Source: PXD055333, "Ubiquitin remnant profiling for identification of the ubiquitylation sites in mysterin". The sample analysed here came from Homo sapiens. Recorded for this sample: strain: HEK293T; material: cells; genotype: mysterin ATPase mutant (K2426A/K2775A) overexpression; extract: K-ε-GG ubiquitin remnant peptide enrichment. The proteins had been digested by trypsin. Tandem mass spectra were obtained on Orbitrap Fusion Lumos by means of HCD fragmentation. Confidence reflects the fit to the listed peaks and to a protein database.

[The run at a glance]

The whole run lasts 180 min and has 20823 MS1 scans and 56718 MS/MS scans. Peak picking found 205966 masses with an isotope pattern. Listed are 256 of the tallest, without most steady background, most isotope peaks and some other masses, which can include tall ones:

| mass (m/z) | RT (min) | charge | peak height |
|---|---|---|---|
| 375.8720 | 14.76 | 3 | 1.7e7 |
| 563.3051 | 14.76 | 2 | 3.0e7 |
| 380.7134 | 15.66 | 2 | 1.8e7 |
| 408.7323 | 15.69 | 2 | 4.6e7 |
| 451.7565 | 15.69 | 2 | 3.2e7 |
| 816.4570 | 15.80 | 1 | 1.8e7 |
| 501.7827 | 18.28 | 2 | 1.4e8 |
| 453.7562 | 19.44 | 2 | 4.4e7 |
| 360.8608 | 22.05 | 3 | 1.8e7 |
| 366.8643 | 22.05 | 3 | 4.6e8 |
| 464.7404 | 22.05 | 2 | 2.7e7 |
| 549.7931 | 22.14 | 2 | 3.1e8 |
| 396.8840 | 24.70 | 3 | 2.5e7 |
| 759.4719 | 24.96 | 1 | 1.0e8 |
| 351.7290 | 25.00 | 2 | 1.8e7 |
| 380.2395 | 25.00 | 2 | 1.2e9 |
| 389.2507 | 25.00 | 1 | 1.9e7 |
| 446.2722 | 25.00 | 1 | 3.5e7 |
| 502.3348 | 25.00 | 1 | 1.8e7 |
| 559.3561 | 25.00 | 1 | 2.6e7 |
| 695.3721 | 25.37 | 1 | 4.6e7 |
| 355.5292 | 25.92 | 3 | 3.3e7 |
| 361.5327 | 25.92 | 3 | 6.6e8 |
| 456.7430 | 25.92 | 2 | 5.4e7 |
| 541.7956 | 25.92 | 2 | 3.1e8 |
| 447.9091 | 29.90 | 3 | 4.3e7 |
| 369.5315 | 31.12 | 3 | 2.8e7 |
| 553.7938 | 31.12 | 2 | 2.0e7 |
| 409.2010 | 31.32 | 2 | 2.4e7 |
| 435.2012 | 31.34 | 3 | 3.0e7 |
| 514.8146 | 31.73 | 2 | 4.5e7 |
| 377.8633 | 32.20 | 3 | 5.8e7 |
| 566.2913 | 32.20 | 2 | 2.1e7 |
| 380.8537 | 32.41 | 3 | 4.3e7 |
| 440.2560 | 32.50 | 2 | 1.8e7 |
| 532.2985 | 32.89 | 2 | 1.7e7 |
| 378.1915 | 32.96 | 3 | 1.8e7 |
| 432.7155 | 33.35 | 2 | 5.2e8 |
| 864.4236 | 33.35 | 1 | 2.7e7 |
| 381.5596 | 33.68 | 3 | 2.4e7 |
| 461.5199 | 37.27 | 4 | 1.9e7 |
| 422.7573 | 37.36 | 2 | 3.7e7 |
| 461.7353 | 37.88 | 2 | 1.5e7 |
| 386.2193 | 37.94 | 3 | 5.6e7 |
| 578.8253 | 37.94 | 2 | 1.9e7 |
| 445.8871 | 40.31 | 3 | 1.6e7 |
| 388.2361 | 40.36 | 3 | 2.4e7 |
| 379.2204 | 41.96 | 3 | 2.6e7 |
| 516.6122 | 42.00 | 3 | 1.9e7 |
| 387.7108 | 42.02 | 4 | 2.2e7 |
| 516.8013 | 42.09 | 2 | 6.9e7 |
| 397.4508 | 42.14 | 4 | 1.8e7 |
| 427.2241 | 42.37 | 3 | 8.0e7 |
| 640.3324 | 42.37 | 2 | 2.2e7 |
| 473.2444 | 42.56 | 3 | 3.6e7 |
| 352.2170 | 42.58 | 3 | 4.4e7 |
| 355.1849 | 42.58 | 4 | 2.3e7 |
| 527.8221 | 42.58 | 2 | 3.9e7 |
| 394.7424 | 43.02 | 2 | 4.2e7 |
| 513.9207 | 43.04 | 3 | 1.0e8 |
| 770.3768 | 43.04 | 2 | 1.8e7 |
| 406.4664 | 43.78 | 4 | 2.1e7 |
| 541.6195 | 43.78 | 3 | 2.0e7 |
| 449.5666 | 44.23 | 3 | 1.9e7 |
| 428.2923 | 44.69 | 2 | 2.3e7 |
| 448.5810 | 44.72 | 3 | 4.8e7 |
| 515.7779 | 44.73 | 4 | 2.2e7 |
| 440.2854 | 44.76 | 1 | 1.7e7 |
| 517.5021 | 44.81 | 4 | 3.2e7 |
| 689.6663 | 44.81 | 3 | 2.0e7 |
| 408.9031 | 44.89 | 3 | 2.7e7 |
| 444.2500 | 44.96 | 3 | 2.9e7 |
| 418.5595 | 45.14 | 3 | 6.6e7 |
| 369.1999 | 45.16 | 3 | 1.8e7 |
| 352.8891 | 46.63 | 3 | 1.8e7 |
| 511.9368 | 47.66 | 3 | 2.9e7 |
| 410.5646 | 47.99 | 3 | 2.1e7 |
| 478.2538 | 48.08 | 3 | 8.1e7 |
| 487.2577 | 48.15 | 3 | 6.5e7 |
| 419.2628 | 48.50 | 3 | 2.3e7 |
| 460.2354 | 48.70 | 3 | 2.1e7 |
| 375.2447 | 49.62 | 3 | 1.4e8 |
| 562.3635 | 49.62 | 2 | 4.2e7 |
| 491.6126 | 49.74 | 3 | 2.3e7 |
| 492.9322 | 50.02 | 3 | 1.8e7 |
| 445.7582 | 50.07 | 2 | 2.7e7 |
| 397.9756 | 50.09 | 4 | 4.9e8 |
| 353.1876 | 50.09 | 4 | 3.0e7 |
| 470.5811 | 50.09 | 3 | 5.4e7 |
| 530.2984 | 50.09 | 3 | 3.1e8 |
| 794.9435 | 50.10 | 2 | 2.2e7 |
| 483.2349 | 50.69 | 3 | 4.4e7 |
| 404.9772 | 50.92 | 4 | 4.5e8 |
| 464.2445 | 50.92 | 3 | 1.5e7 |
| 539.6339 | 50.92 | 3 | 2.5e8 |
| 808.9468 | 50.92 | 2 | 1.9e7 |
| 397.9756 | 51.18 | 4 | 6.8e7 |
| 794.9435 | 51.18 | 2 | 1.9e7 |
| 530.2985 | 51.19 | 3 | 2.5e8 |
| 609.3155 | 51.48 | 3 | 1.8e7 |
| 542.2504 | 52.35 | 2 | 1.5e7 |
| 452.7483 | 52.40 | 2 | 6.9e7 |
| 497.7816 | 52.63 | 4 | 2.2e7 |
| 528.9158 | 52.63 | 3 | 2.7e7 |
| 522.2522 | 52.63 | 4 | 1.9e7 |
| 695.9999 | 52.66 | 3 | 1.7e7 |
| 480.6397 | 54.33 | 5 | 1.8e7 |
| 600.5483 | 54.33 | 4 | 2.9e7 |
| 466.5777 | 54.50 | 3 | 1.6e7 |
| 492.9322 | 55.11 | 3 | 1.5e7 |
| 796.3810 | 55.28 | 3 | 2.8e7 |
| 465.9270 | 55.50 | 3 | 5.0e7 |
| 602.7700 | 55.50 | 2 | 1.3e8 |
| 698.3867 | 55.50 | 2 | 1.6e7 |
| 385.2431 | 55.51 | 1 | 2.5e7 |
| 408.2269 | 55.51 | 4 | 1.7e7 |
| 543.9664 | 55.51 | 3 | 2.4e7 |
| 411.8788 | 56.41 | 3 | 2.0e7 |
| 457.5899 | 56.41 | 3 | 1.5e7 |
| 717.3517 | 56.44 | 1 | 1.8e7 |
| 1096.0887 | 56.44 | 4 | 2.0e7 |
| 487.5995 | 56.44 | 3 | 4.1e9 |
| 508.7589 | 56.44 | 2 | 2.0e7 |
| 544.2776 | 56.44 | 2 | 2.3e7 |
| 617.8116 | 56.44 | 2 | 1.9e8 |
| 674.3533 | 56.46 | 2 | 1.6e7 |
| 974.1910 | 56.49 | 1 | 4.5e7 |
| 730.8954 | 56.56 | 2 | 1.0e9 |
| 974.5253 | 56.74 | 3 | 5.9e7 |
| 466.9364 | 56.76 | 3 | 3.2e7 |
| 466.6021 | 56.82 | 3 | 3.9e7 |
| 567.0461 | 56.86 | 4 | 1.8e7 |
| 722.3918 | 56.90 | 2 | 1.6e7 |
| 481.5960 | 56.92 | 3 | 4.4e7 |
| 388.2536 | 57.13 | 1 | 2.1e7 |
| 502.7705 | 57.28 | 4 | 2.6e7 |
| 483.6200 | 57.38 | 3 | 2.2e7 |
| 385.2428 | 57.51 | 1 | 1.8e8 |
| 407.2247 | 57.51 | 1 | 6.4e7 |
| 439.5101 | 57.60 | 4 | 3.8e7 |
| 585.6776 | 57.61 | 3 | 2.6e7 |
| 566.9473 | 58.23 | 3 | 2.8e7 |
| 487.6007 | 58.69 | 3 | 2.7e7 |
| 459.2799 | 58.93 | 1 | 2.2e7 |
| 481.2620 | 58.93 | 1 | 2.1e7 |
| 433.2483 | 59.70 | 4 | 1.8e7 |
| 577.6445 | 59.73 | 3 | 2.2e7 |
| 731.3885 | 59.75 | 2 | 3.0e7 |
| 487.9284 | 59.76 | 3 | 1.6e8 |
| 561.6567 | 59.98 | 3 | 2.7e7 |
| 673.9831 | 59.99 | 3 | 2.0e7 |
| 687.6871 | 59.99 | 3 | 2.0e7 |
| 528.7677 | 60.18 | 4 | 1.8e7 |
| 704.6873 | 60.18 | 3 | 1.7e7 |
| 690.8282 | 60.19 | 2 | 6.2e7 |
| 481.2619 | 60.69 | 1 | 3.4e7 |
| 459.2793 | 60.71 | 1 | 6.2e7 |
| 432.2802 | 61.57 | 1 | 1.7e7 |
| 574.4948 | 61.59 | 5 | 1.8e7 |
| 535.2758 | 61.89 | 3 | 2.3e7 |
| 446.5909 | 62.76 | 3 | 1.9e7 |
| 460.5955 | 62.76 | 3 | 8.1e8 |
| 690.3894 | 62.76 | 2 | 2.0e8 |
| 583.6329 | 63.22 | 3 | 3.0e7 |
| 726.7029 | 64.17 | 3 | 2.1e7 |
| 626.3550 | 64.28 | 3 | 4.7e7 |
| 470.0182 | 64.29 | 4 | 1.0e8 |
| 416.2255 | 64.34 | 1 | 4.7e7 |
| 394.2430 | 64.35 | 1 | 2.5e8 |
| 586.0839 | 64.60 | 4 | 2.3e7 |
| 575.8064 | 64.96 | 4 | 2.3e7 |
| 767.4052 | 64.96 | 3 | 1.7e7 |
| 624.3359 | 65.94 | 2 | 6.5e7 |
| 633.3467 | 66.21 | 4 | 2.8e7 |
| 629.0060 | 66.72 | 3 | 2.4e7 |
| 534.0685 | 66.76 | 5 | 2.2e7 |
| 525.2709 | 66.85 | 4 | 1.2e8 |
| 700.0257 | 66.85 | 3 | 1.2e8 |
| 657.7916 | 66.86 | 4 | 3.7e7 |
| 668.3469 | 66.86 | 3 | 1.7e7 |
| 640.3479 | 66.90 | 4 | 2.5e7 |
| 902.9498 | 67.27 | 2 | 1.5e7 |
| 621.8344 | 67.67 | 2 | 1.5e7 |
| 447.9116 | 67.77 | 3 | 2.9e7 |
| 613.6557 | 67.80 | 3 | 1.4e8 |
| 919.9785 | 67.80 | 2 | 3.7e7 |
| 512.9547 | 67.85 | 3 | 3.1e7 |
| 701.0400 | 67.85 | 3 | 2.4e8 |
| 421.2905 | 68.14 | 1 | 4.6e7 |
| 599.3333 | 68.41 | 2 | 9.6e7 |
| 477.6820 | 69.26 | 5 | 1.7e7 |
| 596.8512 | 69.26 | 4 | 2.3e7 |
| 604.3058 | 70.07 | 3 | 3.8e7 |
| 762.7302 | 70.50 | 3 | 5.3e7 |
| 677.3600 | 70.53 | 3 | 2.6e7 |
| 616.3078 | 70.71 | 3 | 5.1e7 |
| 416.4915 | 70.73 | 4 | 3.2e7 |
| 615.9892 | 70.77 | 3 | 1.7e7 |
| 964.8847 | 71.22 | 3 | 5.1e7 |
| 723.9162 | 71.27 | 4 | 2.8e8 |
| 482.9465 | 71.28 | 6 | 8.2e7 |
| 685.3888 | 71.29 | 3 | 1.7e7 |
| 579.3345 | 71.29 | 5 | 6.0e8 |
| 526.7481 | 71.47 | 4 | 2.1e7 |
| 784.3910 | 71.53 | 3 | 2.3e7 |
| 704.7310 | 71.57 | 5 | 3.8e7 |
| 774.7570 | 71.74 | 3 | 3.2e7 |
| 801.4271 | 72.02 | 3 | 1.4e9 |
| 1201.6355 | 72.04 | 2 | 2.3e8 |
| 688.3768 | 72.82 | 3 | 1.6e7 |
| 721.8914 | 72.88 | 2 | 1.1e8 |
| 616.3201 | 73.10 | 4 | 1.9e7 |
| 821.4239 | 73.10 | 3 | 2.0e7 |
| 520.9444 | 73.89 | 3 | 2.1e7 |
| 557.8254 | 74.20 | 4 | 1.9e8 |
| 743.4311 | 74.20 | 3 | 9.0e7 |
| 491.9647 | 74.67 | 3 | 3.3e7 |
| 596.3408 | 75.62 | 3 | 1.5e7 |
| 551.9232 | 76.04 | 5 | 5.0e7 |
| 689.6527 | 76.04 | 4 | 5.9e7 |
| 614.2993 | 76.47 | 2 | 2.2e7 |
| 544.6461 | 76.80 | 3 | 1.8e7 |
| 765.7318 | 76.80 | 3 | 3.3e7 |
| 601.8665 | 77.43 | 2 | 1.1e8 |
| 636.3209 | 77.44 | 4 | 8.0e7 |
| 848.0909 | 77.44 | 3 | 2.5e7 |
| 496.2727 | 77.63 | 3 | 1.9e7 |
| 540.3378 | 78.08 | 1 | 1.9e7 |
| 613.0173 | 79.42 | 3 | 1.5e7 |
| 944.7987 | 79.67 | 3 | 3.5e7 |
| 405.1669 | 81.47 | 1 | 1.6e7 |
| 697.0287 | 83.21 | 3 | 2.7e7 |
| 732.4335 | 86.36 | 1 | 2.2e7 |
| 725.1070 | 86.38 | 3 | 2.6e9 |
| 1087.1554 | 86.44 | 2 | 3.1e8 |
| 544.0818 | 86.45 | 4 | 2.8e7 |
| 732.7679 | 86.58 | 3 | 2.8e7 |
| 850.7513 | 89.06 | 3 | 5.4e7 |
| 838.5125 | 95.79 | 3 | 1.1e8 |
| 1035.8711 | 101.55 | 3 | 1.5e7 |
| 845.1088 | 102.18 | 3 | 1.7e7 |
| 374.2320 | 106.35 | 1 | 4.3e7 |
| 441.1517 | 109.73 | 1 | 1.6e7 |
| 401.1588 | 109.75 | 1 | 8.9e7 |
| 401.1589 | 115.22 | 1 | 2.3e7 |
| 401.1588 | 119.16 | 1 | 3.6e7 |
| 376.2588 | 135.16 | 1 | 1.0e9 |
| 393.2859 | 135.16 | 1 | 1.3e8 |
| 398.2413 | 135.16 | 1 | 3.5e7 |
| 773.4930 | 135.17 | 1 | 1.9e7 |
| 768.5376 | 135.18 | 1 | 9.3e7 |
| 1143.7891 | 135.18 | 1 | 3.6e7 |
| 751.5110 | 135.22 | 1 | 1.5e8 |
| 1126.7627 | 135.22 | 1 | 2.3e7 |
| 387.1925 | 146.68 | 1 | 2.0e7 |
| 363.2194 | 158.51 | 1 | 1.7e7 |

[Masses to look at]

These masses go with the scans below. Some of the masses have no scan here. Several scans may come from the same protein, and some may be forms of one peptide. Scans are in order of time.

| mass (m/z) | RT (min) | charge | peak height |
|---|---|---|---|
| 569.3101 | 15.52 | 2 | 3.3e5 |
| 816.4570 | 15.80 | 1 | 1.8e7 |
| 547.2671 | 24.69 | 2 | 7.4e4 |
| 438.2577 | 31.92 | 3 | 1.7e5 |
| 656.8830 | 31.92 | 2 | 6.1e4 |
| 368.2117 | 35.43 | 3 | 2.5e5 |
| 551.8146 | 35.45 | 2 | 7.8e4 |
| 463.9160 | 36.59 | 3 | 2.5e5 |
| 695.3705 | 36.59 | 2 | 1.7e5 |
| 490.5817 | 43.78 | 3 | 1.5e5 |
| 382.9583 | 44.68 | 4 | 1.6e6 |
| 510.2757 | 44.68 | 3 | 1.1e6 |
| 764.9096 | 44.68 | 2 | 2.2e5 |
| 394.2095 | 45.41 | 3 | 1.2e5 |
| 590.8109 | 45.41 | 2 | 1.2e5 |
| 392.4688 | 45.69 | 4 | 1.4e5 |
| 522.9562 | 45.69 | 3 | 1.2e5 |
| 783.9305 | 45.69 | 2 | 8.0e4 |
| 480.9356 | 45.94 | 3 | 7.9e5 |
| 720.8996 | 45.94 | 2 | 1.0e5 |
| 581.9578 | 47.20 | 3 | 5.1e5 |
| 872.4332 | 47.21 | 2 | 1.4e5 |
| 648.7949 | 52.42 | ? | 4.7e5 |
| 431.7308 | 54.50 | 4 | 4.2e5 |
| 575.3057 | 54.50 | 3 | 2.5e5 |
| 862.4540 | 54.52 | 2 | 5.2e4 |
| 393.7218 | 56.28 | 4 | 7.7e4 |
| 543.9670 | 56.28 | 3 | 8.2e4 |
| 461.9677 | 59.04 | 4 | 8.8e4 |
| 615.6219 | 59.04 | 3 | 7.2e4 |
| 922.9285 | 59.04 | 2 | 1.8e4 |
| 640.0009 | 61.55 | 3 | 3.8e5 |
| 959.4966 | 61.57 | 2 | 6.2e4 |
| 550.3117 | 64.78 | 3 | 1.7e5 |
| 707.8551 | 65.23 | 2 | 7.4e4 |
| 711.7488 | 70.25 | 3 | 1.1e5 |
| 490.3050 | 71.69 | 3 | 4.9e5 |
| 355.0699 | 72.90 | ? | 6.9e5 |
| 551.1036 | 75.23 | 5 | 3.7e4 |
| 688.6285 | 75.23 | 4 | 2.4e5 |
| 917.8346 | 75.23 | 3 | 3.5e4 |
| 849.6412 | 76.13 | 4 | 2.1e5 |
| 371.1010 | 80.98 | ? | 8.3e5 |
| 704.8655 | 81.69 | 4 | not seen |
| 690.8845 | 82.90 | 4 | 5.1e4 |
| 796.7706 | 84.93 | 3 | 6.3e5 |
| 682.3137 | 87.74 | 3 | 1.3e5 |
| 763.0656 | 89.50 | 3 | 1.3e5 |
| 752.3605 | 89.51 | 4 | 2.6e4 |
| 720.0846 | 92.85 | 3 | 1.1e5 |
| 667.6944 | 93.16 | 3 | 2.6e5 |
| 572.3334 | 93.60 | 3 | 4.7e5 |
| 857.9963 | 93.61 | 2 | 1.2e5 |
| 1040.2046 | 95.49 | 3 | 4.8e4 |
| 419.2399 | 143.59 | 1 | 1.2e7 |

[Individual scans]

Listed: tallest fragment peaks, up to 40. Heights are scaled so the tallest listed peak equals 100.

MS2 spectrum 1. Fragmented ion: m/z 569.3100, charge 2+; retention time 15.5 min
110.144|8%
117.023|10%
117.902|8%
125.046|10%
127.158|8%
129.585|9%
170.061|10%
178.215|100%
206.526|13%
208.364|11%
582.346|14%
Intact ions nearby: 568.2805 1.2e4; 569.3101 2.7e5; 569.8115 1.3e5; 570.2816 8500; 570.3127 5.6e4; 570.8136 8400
Candidate: ANQK[GG]HQGLK
Certainty: weak
Protein: DNA-dependent protein kinase catalytic subunit (PRKDC, P78527), if the peptide is right
Peak annotations:
- y5, 582.346

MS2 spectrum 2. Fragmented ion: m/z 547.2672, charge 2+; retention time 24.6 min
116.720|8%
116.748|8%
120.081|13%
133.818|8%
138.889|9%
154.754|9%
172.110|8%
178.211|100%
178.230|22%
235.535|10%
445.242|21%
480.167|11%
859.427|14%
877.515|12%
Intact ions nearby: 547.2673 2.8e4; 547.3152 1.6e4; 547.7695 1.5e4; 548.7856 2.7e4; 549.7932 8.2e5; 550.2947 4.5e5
Candidate: FSGK[GG]DPNSK
Certainty: strong
Protein: DNA-dependent protein kinase catalytic subunit (PRKDC, P78527)
Peak annotations:
- imm. F, 120.081
- y4, 445.242
- y7, 859.427

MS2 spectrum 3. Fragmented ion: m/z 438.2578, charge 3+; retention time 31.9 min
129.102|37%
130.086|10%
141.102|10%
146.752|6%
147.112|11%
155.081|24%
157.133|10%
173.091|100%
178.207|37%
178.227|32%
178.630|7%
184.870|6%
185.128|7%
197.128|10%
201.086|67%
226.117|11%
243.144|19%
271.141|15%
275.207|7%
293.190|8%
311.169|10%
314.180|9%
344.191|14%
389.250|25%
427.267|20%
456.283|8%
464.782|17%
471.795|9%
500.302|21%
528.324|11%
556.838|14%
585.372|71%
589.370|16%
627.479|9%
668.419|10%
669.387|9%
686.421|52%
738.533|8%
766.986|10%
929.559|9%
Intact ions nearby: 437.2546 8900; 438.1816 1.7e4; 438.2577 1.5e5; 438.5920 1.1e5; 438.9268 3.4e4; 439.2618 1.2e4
Candidate: AELAK[GG]TPVNKK
Certainty: very strong
Protein: DNA-dependent protein kinase catalytic subunit (PRKDC, P78527)
Peak annotations:
- y1-H2O, 129.102
- y1-NH3, 130.086
- y1, 147.112
- internal LA-CO, 157.133
- a2, 173.091
- internal LA, 185.128
- internal PV, 197.128
- b2, 201.086
- internal NK, 243.144
- y2, 275.207
- y5++, 293.190
- internal PVN, 311.169
- b5++, 314.180
- internal K[GG]T, 344.191
- y3, 389.250
- internal LAK[GG], 427.267
- y7++, 464.782
- y8++, 500.302
- y9++, 556.838
- y5, 585.372
- y6-H2O, 668.419
- y6-NH3, 669.387
- y6, 686.421

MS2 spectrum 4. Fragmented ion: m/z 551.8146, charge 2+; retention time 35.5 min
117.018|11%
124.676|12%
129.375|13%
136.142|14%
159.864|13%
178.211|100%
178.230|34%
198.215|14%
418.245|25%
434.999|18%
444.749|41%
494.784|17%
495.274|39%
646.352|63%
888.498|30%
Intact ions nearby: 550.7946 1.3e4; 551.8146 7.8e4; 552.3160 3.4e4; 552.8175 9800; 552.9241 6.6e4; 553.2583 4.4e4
Candidate: LTK[GG]EVTAAR
Certainty: very strong
Protein: Pre-mRNA-processing factor 19 (PRPF19, Q9UMS4)
Peak annotations:
- y4, 418.245
- y7++, 444.749
- y8++, 495.274
- y6, 646.352
- y7, 888.498

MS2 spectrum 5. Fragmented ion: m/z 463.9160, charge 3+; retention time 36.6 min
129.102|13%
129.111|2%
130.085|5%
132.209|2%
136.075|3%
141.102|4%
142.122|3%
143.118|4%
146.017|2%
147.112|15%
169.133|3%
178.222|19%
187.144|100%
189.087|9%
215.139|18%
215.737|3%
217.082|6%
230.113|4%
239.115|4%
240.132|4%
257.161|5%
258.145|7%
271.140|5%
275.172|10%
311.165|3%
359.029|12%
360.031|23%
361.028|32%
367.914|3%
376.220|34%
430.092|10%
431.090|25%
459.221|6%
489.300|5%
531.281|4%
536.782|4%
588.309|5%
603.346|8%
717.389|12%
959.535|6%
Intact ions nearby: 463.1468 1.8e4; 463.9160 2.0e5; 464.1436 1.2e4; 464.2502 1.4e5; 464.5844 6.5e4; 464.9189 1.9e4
Candidate: TLSEK[GG]NNITQK
Certainty: very strong
Protein: DNA-dependent protein kinase catalytic subunit (PRKDC, P78527)
Peak annotations:
- y1-H2O, 129.102
- y1-NH3, 130.085
- y1, 147.112
- a2, 187.144
- internal SE-CO, 189.087
- b2, 215.139
- internal SE, 217.082
- internal TQ, 230.113
- y2-H2O, 257.161
- y2-NH3, 258.145
- y2, 275.172
- y3, 376.220
- internal SEK[GG], 459.221
- y4, 489.300
- y9++, 588.309
- y5, 603.346
- y6, 717.389
- y7, 959.535

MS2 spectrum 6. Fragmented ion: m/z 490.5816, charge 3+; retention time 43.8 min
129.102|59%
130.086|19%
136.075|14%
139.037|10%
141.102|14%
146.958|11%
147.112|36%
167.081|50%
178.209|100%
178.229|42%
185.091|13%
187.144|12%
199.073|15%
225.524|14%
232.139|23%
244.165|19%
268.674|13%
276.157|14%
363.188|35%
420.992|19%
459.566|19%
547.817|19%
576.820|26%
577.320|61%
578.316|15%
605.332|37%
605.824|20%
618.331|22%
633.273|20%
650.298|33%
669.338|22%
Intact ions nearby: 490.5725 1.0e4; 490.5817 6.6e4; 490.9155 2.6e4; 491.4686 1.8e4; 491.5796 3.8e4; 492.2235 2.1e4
Candidate: EMDKFK[GG]TLSEK
Certainty: moderate
Alternatives: EMDK[GG]FKTLSEK (very weak)
Protein: DNA-dependent protein kinase catalytic subunit (PRKDC, P78527)
Peak annotations (best match):
- y1-H2O, 129.102
- y1-NH3, 130.086
- y1, 147.112
- y2, 276.157
- y3, 363.188
- y8++, 547.817
- y5, 577.320
- y9++, 605.332
- b5-H2O, 633.273

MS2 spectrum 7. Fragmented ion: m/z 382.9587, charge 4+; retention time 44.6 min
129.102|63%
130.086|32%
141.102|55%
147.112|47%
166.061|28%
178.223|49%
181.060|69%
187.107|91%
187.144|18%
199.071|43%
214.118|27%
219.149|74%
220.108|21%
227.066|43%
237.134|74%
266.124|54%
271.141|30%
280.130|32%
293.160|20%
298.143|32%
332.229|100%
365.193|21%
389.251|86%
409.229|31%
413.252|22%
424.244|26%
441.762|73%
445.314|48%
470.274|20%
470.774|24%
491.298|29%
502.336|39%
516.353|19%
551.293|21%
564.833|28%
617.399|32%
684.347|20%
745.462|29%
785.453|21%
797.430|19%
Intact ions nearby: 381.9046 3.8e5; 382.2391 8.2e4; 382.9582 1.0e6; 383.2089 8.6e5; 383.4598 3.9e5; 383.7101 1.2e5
Candidate: EDVFVHQTAIK[GG]K
Certainty: strong
Protein: Y-box-binding protein 1 (YBX1, P67809) (or a close relative)
Peak annotations:
- y1-H2O, 129.102
- y1-NH3, 130.086
- y1, 147.112
- b2-H2O, 227.066
- y2, 389.251
- y7++, 470.274
- y3, 502.336
- y6-NH3, 785.453

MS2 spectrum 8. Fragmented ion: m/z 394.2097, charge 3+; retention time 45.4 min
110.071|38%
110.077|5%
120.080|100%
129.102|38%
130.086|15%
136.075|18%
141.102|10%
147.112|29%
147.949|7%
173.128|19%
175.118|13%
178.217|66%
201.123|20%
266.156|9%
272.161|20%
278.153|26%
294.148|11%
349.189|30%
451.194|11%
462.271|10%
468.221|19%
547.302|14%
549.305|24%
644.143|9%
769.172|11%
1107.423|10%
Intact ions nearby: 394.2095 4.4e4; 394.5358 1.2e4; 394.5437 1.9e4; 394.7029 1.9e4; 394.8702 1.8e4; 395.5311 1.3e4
Candidate: KQNNFSLAMK
Certainty: very strong
Protein: DNA-dependent protein kinase catalytic subunit (PRKDC, P78527)
Peak annotations:
- b2-H2O++, 120.080
- y1-H2O, 129.102
- y1-NH3, 130.086
- y1, 147.112
- internal SL-CO, 173.128
- internal SL, 201.123
- internal SLA, 272.161
- y2, 278.153
- y3, 349.189
- y4, 462.271
- b4-NH3, 468.221
- y5, 549.305

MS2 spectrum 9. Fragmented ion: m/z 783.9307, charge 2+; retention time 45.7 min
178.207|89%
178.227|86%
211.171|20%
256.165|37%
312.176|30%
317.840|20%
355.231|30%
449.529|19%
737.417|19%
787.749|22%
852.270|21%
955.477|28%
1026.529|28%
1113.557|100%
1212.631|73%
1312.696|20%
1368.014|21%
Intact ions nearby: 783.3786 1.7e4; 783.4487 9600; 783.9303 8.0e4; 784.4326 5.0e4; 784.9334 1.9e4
Candidate: LAAVVSAC[Carbamidomethyl]K[GG]QLHR
Certainty: very strong
Protein: DNA-dependent protein kinase catalytic subunit (PRKDC, P78527)
Peak annotations:
- b3, 256.165
- y2, 312.176
- b4, 355.231
- y6, 955.477
- y7, 1026.529
- y8, 1113.557
- y9, 1212.631

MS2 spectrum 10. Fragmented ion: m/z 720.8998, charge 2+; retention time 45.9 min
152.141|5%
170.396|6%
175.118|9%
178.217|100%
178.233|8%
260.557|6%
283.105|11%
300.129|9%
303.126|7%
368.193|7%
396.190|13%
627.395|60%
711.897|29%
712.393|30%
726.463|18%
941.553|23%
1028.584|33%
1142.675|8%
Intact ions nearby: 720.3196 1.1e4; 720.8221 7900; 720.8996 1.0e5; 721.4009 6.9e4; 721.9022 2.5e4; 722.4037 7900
Candidate: QGNLSSQVPLK[GG]R
Certainty: very strong
Protein: DNA-dependent protein kinase catalytic subunit (PRKDC, P78527)
Peak annotations:
- y1, 175.118
- b3-NH3, 283.105
- b3, 300.129
- b4-NH3, 396.190
- y4, 627.395
- p-H2O++, 711.897
- p-NH3++, 712.393
- y5, 726.463
- y7, 941.553
- y8, 1028.584

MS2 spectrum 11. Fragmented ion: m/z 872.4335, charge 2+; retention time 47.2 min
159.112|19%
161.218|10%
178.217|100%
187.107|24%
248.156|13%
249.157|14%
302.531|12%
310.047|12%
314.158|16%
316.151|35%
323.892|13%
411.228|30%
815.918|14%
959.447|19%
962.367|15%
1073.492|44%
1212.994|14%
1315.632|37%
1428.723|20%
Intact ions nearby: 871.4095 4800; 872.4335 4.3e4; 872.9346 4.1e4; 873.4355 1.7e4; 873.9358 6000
Candidate: SVEIK[GG]NTC[Carbamidomethyl]TSVYTK
Certainty: very strong
Protein: DNA-dependent protein kinase catalytic subunit (PRKDC, P78527)
Peak annotations:
- a2, 159.112
- b2, 187.107
- y2, 248.156
- b3, 316.151
- y3, 411.228
- y8, 959.447
- y9, 1073.492
- y10, 1315.632
- y11, 1428.723

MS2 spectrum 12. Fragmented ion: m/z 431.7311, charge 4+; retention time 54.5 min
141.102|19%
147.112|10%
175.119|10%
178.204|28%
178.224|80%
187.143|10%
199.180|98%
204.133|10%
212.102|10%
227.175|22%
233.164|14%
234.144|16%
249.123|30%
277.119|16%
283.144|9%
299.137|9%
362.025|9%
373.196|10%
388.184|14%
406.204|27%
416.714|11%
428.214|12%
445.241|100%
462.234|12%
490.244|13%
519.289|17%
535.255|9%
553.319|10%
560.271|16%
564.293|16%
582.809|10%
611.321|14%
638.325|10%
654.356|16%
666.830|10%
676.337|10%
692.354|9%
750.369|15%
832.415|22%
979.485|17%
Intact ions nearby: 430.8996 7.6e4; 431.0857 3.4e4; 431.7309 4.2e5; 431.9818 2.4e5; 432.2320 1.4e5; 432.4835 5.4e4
Candidate: LIFEK[GG]FSGKDPNSK
Certainty: very strong
Protein: DNA-dependent protein kinase catalytic subunit (PRKDC, P78527)
Peak annotations:
- y1, 147.112
- a2, 199.180
- internal PN, 212.102
- b2, 227.175
- y2, 234.144
- internal FE-CO, 249.123
- internal FE, 277.119
- internal PNS, 299.137
- y7++, 373.196
- internal SGKD, 388.184
- y8++, 416.714
- y4-NH3, 428.214
- y4, 445.241
- y9++, 490.244
- y5, 560.271
- y10++, 611.321
- y11-H2O++, 666.830
- y8, 832.415
- y9, 979.485

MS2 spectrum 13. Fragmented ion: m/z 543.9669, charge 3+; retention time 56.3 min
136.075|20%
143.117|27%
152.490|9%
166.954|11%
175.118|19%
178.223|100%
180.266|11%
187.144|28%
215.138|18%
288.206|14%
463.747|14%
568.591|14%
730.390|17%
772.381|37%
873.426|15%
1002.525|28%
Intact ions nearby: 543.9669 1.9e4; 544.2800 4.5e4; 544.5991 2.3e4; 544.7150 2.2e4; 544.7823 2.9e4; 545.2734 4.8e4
Candidate: unidentified

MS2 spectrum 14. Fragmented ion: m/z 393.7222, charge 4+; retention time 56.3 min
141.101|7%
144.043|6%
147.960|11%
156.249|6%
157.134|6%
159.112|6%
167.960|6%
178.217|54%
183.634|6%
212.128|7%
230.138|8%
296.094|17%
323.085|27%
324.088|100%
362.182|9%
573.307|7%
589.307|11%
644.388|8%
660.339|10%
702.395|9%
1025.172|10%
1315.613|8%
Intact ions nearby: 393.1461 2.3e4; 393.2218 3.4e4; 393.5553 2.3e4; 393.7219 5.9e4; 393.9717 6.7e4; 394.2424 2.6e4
Candidate: no peptide assigned

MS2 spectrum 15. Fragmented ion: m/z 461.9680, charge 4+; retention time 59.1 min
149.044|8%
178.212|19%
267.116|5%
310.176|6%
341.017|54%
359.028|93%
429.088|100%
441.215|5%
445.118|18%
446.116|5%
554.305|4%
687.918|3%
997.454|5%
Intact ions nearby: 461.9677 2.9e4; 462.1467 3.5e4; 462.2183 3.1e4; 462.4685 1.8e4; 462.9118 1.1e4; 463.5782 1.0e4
Candidate: MSGK[GG]HDVGAYMLMYK
Certainty: strong
Protein: DNA-dependent protein kinase catalytic subunit (PRKDC, P78527)
Peak annotations:
- y2, 310.176
- y3, 441.215
- y4, 554.305
- b9, 997.454

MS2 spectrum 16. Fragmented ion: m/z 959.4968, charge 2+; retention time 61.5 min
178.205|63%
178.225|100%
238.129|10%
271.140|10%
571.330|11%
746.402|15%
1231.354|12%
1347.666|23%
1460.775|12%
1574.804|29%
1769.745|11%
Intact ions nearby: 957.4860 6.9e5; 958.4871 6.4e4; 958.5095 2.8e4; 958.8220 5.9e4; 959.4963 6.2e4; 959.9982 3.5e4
Candidate: TK[GG]NLSSNEAISLEEIR
Certainty: strong
Protein: DNA-dependent protein kinase catalytic subunit (PRKDC, P78527)
Peak annotations:
- b4, 571.330
- y6, 746.402
- y12, 1347.666
- y13, 1460.775
- y14, 1574.804

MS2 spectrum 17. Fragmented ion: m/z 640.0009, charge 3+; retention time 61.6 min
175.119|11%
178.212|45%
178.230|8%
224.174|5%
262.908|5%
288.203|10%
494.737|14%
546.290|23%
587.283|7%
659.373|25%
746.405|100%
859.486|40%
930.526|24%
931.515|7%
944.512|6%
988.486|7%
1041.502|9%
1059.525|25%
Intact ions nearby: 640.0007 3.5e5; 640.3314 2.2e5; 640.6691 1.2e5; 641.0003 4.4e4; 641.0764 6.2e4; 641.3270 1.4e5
Candidate: TK[GG]NLSSNEAISLEEIR
Certainty: strong
Protein: DNA-dependent protein kinase catalytic subunit (PRKDC, P78527)
Peak annotations:
- y1, 175.119
- y2, 288.203
- b8++, 494.737
- y4, 546.290
- y5, 659.373
- y6, 746.405
- y7, 859.486
- y8, 930.526
- b8, 988.486
- b9-H2O, 1041.502
- b9, 1059.525

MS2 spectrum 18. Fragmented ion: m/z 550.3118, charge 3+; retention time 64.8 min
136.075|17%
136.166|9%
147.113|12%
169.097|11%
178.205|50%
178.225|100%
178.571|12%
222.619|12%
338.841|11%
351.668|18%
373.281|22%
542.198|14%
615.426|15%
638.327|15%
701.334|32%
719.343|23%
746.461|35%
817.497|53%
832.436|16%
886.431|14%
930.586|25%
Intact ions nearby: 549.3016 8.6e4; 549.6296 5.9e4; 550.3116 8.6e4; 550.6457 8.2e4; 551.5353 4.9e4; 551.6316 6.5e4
Against scan 8, this peptide measures about 468.31 Da heavier. Shared peaks include that scan's y1. Moved by the same mass: scan 8's y2 to 746.461 (y5 here), y3 to 817.497 (y6 here), y4 to 930.586 (y7 here).
Candidate: KQNNFSLAMK[GG]LLK
Certainty: very strong
Protein: DNA-dependent protein kinase catalytic subunit (PRKDC, P78527)
Peak annotations:
- y1, 147.113
- b6-NH3++, 351.668
- y3, 373.281
- y4, 615.426
- b6-H2O, 701.334
- b6, 719.343
- y5, 746.461
- y6, 817.497
- b7, 832.436
- b8-NH3, 886.431
- y7, 930.586

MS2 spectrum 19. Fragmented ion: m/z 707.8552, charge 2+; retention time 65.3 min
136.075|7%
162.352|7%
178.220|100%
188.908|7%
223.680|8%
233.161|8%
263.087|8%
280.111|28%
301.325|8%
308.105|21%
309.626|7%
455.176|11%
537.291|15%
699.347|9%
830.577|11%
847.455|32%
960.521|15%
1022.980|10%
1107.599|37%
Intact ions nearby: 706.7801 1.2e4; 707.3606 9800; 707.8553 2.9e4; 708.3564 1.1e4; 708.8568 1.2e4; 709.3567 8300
Candidate: C[Carbamidomethyl]FFLSK[GG]IEEK
Certainty: weak
Alternatives: C[Carbamidomethyl]FFLSKIEEK[GG] (very weak)
Protein: DNA-dependent protein kinase catalytic subunit (PRKDC, P78527)
Peak annotations (best match):
- a2, 280.111
- b2, 308.105
- b3, 455.176
- p-NH3++, 699.347
- y6, 847.455
- y7, 960.521
- y8, 1107.599

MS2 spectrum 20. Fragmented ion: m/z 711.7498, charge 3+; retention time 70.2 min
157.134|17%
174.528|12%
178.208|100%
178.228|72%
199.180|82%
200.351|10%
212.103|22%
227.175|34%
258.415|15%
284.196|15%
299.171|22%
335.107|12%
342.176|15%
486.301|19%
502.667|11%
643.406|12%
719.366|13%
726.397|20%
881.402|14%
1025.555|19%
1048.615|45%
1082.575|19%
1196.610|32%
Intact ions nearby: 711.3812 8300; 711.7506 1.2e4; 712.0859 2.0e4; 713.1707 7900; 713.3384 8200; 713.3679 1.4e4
Candidate: no reliable match

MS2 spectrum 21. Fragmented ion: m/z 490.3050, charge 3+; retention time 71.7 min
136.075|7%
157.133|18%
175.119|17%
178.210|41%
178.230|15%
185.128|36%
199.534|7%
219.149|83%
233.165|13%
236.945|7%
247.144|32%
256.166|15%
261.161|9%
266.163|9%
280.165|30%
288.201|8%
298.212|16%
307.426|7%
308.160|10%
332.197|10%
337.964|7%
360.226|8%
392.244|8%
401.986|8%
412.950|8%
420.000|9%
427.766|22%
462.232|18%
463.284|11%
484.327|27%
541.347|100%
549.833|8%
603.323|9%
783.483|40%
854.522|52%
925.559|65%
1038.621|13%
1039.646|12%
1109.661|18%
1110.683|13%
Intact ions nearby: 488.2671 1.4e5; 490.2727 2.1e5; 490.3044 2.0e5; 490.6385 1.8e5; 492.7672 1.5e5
Candidate: VFLALAAK[GG]GPVLR
Certainty: very strong
Protein: DNA-dependent protein kinase catalytic subunit (PRKDC, P78527)
Peak annotations:
- internal LA-CO, 157.133
- y1, 175.119
- internal LA, 185.128
- a2, 219.149
- internal FL-CO, 233.165
- b2, 247.144
- internal ALA, 256.166
- internal FL, 261.161
- y2, 288.201
- internal LAL, 298.212
- internal FLA, 332.197
- b3, 360.226
- y6++, 392.244
- y7++, 427.766
- y8++, 463.284
- y4, 484.327
- y5, 541.347
- y6, 783.483
- y7, 854.522
- y8, 925.559
- y9, 1038.621
- y10, 1109.661

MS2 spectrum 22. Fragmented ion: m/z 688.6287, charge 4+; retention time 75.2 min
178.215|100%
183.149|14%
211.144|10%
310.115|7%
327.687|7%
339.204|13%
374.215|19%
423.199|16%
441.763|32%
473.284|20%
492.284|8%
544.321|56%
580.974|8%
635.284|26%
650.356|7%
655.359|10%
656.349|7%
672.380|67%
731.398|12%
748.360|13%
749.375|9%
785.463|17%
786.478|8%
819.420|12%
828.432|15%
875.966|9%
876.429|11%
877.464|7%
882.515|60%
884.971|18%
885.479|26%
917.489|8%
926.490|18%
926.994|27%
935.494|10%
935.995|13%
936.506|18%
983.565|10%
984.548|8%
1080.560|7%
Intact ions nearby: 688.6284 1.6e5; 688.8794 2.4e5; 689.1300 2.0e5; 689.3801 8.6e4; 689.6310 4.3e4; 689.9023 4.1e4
Candidate: HGDLPDIQIK[GG]HSSLITPLQAVAQR
Certainty: very strong
Protein: DNA-dependent protein kinase catalytic subunit (PRKDC, P78527)
Peak annotations:
- internal LP-CO, 183.149
- internal LP, 211.144
- b3, 310.115
- internal PLQ, 339.204
- y3, 374.215
- b4, 423.199
- y8++, 441.763
- y4, 473.284
- y9++, 492.284
- y5, 544.321
- b6, 635.284
- y6-NH3, 655.359
- b17+++, 656.349
- y6, 672.380
- b7, 748.360
- y7, 785.463
- b14-H2O++, 819.420
- b14++, 828.432
- b15-H2O++, 875.966
- b8, 876.429
- y8, 882.515
- b15++, 884.971
- b15++ M+1, 885.479
- b16-H2O++, 926.490
- b16-H2O++ M+1, 926.994
- b16++, 935.494
- b16++ M+1, 935.995
- y9, 983.565

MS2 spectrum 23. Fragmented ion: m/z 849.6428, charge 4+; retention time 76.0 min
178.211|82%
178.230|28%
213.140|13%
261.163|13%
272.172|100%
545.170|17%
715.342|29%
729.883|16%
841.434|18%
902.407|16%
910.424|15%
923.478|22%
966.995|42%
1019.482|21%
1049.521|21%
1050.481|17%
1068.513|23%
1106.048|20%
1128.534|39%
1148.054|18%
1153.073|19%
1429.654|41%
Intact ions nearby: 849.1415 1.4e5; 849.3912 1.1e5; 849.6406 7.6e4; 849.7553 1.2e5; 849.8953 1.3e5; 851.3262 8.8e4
Candidate: unidentified

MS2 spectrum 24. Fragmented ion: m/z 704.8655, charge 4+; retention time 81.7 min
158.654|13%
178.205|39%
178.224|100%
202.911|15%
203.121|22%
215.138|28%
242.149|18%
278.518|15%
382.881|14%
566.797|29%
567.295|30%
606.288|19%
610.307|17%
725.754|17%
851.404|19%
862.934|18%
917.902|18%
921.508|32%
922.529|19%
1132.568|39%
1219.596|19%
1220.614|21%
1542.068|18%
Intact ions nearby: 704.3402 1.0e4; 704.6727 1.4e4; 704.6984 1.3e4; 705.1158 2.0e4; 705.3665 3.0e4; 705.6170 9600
Candidate: no confident match

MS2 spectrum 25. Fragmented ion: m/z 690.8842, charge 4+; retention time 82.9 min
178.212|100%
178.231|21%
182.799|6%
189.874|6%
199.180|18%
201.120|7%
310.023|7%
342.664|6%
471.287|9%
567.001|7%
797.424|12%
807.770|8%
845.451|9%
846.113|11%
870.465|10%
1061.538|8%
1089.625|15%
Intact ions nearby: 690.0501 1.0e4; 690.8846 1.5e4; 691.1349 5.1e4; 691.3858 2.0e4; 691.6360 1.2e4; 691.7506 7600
Candidate: ILTGGADKNVVVFDK[GG]SSEQILATLK
Certainty: weak
Alternatives: ILTGGADK[GG]NVVVFDKSSEQILATLK (very weak)
Protein: Pre-mRNA-processing factor 19 (PRPF19, Q9UMS4), if the peptide is right
Peak annotations (best match):
- a2, 199.180
- y13++, 797.424
- y23+++, 845.451
- b9, 870.465
- y10, 1089.625

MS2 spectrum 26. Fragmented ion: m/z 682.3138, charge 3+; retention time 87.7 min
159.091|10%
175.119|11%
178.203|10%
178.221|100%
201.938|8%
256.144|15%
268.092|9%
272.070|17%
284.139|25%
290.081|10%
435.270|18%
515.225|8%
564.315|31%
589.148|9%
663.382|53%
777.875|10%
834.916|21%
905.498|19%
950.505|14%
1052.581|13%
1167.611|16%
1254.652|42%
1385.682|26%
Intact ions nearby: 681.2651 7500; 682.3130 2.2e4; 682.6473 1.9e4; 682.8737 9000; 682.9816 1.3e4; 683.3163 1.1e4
Candidate: EC[Carbamidomethyl]SPWMSDFK[GG]VEFLR
Certainty: very strong
Protein: DNA-dependent protein kinase catalytic subunit (PRKDC, P78527)
Peak annotations:
- imm. W, 159.091
- y1, 175.119
- internal PW-CO, 256.144
- b2-H2O, 272.070
- internal PW, 284.139
- b2, 290.081
- y3, 435.270
- y4, 564.315
- y5, 663.382
- y11-NH3++, 777.875
- y12++, 834.916
- y7, 1052.581
- y8, 1167.611
- y9, 1254.652
- y10, 1385.682

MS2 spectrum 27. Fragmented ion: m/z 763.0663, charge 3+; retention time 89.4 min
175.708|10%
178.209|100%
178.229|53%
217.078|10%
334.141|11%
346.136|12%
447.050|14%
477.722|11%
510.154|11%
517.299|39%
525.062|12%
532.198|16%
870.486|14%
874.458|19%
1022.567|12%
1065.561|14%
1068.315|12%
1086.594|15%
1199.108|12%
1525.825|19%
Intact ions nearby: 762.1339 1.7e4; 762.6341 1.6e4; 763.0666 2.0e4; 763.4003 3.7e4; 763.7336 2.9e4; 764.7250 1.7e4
Candidate: ESFADVLPEAAALVK[GG]DPSVSK
Certainty: strong
Protein: Regulation of nuclear pre-mRNA domain-containing protein 2 (RPRD2, Q5VT52)
Peak annotations:
- b2, 217.078
- b3-H2O, 346.136
- y5, 517.299
- b5-H2O, 532.198
- y7, 874.458
- y9, 1086.594
- y14, 1525.825

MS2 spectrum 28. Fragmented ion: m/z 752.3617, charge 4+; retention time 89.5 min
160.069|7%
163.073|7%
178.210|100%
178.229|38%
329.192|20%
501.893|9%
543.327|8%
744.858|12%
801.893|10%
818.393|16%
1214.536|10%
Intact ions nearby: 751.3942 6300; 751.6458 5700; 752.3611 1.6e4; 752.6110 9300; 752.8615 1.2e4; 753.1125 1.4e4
Candidate: DHMK[GG]IAQQFFQLVGGSASEC[Carbamidomethyl]DTIPGR
Certainty: weak
Protein: Intraflagellar transport protein 56 (IFT56, A0AVF1), if the peptide is right
Peak annotations:
- y3, 329.192
- y5, 543.327
- b11++, 744.858
- y7, 818.393

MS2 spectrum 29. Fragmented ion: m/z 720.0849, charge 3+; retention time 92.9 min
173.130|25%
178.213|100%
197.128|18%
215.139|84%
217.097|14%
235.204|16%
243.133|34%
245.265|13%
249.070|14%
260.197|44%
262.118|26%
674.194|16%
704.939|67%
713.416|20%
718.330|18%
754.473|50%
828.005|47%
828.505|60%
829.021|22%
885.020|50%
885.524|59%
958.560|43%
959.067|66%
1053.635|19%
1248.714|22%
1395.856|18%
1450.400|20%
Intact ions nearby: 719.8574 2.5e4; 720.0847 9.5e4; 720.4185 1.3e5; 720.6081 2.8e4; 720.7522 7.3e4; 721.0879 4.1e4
Candidate: EIFNFVLK[GG]AIRPQIDLK
Certainty: very strong
Protein: DNA-dependent protein kinase catalytic subunit (PRKDC, P78527)
Peak annotations:
- a2, 215.139
- b2, 243.133
- y2, 260.197
- internal FN, 262.118
- y11++, 704.939
- y6, 713.416
- y12++, 754.473
- y13++, 828.005
- y13++ M+1, 828.505
- y14++, 885.020
- y14++ M+1, 885.524
- y15++, 958.560
- y15++ M+1, 959.067
- y9, 1053.635

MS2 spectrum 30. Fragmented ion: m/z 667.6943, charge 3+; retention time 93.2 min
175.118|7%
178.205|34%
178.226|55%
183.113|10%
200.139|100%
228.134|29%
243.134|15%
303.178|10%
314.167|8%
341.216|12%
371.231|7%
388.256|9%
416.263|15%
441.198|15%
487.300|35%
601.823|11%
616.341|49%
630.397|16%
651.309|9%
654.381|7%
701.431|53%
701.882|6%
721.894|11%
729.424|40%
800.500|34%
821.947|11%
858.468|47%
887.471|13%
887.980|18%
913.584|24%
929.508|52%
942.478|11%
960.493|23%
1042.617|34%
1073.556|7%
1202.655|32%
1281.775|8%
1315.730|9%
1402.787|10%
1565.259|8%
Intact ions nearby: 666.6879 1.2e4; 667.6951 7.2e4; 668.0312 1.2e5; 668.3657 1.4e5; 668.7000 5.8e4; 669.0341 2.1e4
Candidate: NILEESLC[Carbamidomethyl]ELVAK[GG]QLK
Certainty: very strong
Protein: DNA-dependent protein kinase catalytic subunit (PRKDC, P78527)
Peak annotations:
- a2, 200.139
- b2, 228.134
- internal LE, 243.134
- b3, 341.216
- y3-NH3, 371.231
- y3, 388.256
- y9++, 601.823
- y4, 630.397
- y5, 701.431
- y11++, 701.882
- y6, 800.500
- y14++, 887.471
- y14++ M+1, 887.980
- y7, 913.584
- y8, 1042.617
- y9, 1202.655
- y10, 1315.730
- y11, 1402.787

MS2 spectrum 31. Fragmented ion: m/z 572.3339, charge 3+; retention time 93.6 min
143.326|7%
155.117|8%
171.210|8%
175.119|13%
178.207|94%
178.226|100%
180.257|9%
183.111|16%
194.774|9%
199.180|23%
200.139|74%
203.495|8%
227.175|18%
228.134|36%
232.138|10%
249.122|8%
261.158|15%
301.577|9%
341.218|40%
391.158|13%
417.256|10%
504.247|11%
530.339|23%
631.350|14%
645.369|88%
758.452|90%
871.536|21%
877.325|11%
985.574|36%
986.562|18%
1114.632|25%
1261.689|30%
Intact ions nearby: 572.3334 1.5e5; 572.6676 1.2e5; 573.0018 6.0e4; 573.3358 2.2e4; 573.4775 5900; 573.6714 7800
Candidate: NLLIFENLIDLK[GG]R
Certainty: very strong
Protein: DNA-dependent protein kinase catalytic subunit (PRKDC, P78527)
Peak annotations:
- y1, 175.119
- internal LL-CO, 199.180
- a2, 200.139
- internal LL, 227.175
- b2, 228.134
- internal IF, 261.158
- b3, 341.218
- internal FEN, 391.158
- y2, 417.256
- internal IFEN, 504.247
- y3, 530.339
- y9++, 631.350
- y4, 645.369
- y5, 758.452
- y6, 871.536
- y7, 985.574
- y9, 1261.689

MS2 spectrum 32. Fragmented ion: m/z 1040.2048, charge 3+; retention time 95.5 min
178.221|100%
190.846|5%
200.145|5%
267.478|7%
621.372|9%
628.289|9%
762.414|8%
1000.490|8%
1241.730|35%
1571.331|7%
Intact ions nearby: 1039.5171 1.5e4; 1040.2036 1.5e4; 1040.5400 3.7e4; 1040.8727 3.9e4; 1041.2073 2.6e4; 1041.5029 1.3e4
Candidate: KEEENASVIDSAELQAYPALVVEK[GG]MLK
Certainty: weak
Protein: DNA-dependent protein kinase catalytic subunit (PRKDC, P78527), if the peptide is right
Peak annotations:
- y10++, 621.372
- b12-H2O++, 628.289
- y5, 762.414
- b9, 1000.490
- y10, 1241.730

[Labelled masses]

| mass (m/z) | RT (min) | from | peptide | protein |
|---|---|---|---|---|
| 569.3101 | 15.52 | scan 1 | ANQK[GG]HQGLK (uncertain) | PRKDC, if the peptide is right |
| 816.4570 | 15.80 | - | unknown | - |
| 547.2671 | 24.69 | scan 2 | FSGK[GG]DPNSK | PRKDC |
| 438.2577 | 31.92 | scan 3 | AELAK[GG]TPVNKK | PRKDC |
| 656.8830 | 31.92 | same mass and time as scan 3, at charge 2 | AELAK[GG]TPVNKK | PRKDC |
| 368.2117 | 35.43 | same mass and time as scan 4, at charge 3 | LTK[GG]EVTAAR | PRPF19 |
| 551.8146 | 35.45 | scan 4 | LTK[GG]EVTAAR | PRPF19 |
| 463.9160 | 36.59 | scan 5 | TLSEK[GG]NNITQK | PRKDC |
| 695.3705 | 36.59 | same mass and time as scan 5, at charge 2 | TLSEK[GG]NNITQK | PRKDC |
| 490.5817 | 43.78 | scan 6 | EMDKFK[GG]TLSEK (site uncertain) | PRKDC |
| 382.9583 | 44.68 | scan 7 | EDVFVHQTAIK[GG]K | YBX1 (or a close relative) |
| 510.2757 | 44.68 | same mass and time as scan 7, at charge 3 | EDVFVHQTAIK[GG]K | YBX1 (or a close relative) |
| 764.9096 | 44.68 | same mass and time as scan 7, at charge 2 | EDVFVHQTAIK[GG]K | YBX1 (or a close relative) |
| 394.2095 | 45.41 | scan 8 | KQNNFSLAMK | PRKDC |
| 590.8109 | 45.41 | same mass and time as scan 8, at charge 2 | KQNNFSLAMK | PRKDC |
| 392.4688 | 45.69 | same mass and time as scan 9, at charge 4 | LAAVVSAC[Carbamidomethyl]K[GG]QLHR | PRKDC |
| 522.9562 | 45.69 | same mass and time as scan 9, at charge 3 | LAAVVSAC[Carbamidomethyl]K[GG]QLHR | PRKDC |
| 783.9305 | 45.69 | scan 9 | LAAVVSAC[Carbamidomethyl]K[GG]QLHR | PRKDC |
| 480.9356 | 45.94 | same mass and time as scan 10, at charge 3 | QGNLSSQVPLK[GG]R | PRKDC |
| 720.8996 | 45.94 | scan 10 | QGNLSSQVPLK[GG]R | PRKDC |
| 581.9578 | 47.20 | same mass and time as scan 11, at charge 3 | SVEIK[GG]NTC[Carbamidomethyl]TSVYTK | PRKDC |
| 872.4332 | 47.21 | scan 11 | SVEIK[GG]NTC[Carbamidomethyl]TSVYTK | PRKDC |
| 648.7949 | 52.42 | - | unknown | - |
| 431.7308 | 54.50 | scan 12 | LIFEK[GG]FSGKDPNSK | PRKDC |
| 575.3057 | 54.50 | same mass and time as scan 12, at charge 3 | LIFEK[GG]FSGKDPNSK | PRKDC |
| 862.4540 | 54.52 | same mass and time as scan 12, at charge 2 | LIFEK[GG]FSGKDPNSK | PRKDC |
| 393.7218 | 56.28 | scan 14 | unknown | - |
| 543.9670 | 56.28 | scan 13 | unknown | - |
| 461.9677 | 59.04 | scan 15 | MSGK[GG]HDVGAYMLMYK | PRKDC |
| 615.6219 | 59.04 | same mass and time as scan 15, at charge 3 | MSGK[GG]HDVGAYMLMYK | PRKDC |
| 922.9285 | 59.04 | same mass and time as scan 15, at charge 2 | MSGK[GG]HDVGAYMLMYK | PRKDC |
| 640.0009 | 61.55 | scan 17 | TK[GG]NLSSNEAISLEEIR | PRKDC |
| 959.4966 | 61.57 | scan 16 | TK[GG]NLSSNEAISLEEIR | PRKDC |
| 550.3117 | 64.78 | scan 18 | KQNNFSLAMK[GG]LLK | PRKDC |
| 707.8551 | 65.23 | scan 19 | C[Carbamidomethyl]FFLSK[GG]IEEK (site uncertain) | PRKDC |
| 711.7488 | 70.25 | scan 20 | unknown | - |
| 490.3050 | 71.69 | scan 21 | VFLALAAK[GG]GPVLR | PRKDC |
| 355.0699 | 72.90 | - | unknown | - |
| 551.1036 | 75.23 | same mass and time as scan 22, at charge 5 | HGDLPDIQIK[GG]HSSLITPLQAVAQR | PRKDC |
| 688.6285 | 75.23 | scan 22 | HGDLPDIQIK[GG]HSSLITPLQAVAQR | PRKDC |
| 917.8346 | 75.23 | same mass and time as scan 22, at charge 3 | HGDLPDIQIK[GG]HSSLITPLQAVAQR | PRKDC |
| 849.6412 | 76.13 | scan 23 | unknown | - |
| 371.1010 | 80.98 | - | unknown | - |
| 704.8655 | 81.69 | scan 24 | unknown | - |
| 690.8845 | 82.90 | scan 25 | ILTGGADKNVVVFDK[GG]SSEQILATLK (only a guess) | PRPF19, if the peptide is right |
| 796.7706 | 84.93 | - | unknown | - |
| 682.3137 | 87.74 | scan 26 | EC[Carbamidomethyl]SPWMSDFK[GG]VEFLR | PRKDC |
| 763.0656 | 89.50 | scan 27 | ESFADVLPEAAALVK[GG]DPSVSK | RPRD2 |
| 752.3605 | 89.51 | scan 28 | DHMK[GG]IAQQFFQLVGGSASEC[Carbamidomethyl]DTIPGR (uncertain) | IFT56, if the peptide is right |
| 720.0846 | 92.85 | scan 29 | EIFNFVLK[GG]AIRPQIDLK | PRKDC |
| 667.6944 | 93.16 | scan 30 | NILEESLC[Carbamidomethyl]ELVAK[GG]QLK | PRKDC |
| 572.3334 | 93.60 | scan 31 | NLLIFENLIDLK[GG]R | PRKDC |
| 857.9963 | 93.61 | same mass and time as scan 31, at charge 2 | NLLIFENLIDLK[GG]R | PRKDC |
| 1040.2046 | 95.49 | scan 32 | KEEENASVIDSAELQAYPALVVEK[GG]MLK (uncertain) | PRKDC, if the peptide is right |
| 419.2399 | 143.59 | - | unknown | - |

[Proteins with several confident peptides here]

- Scans 2, 3, 5, 6, 8, 9, 10, 11, 12, 15, 16, 17, 18, 19, 21, 22, 26, 29, 30 and 31: 19 peptides of DNA-dependent protein kinase catalytic subunit (PRKDC, P78527). These scans cover residues 104-117, 247-263, 464-476, 837-852, 1448-1460, 1974-1986, 2255-2268, 2335-2350, 2777-2800, 2819-2835, 3148-3159, 3187-3196, 3248-3260, 3594-3604, 3682-3696 and 3846-3860 of its 4128 residues. Scans 1 and 32 may belong here too.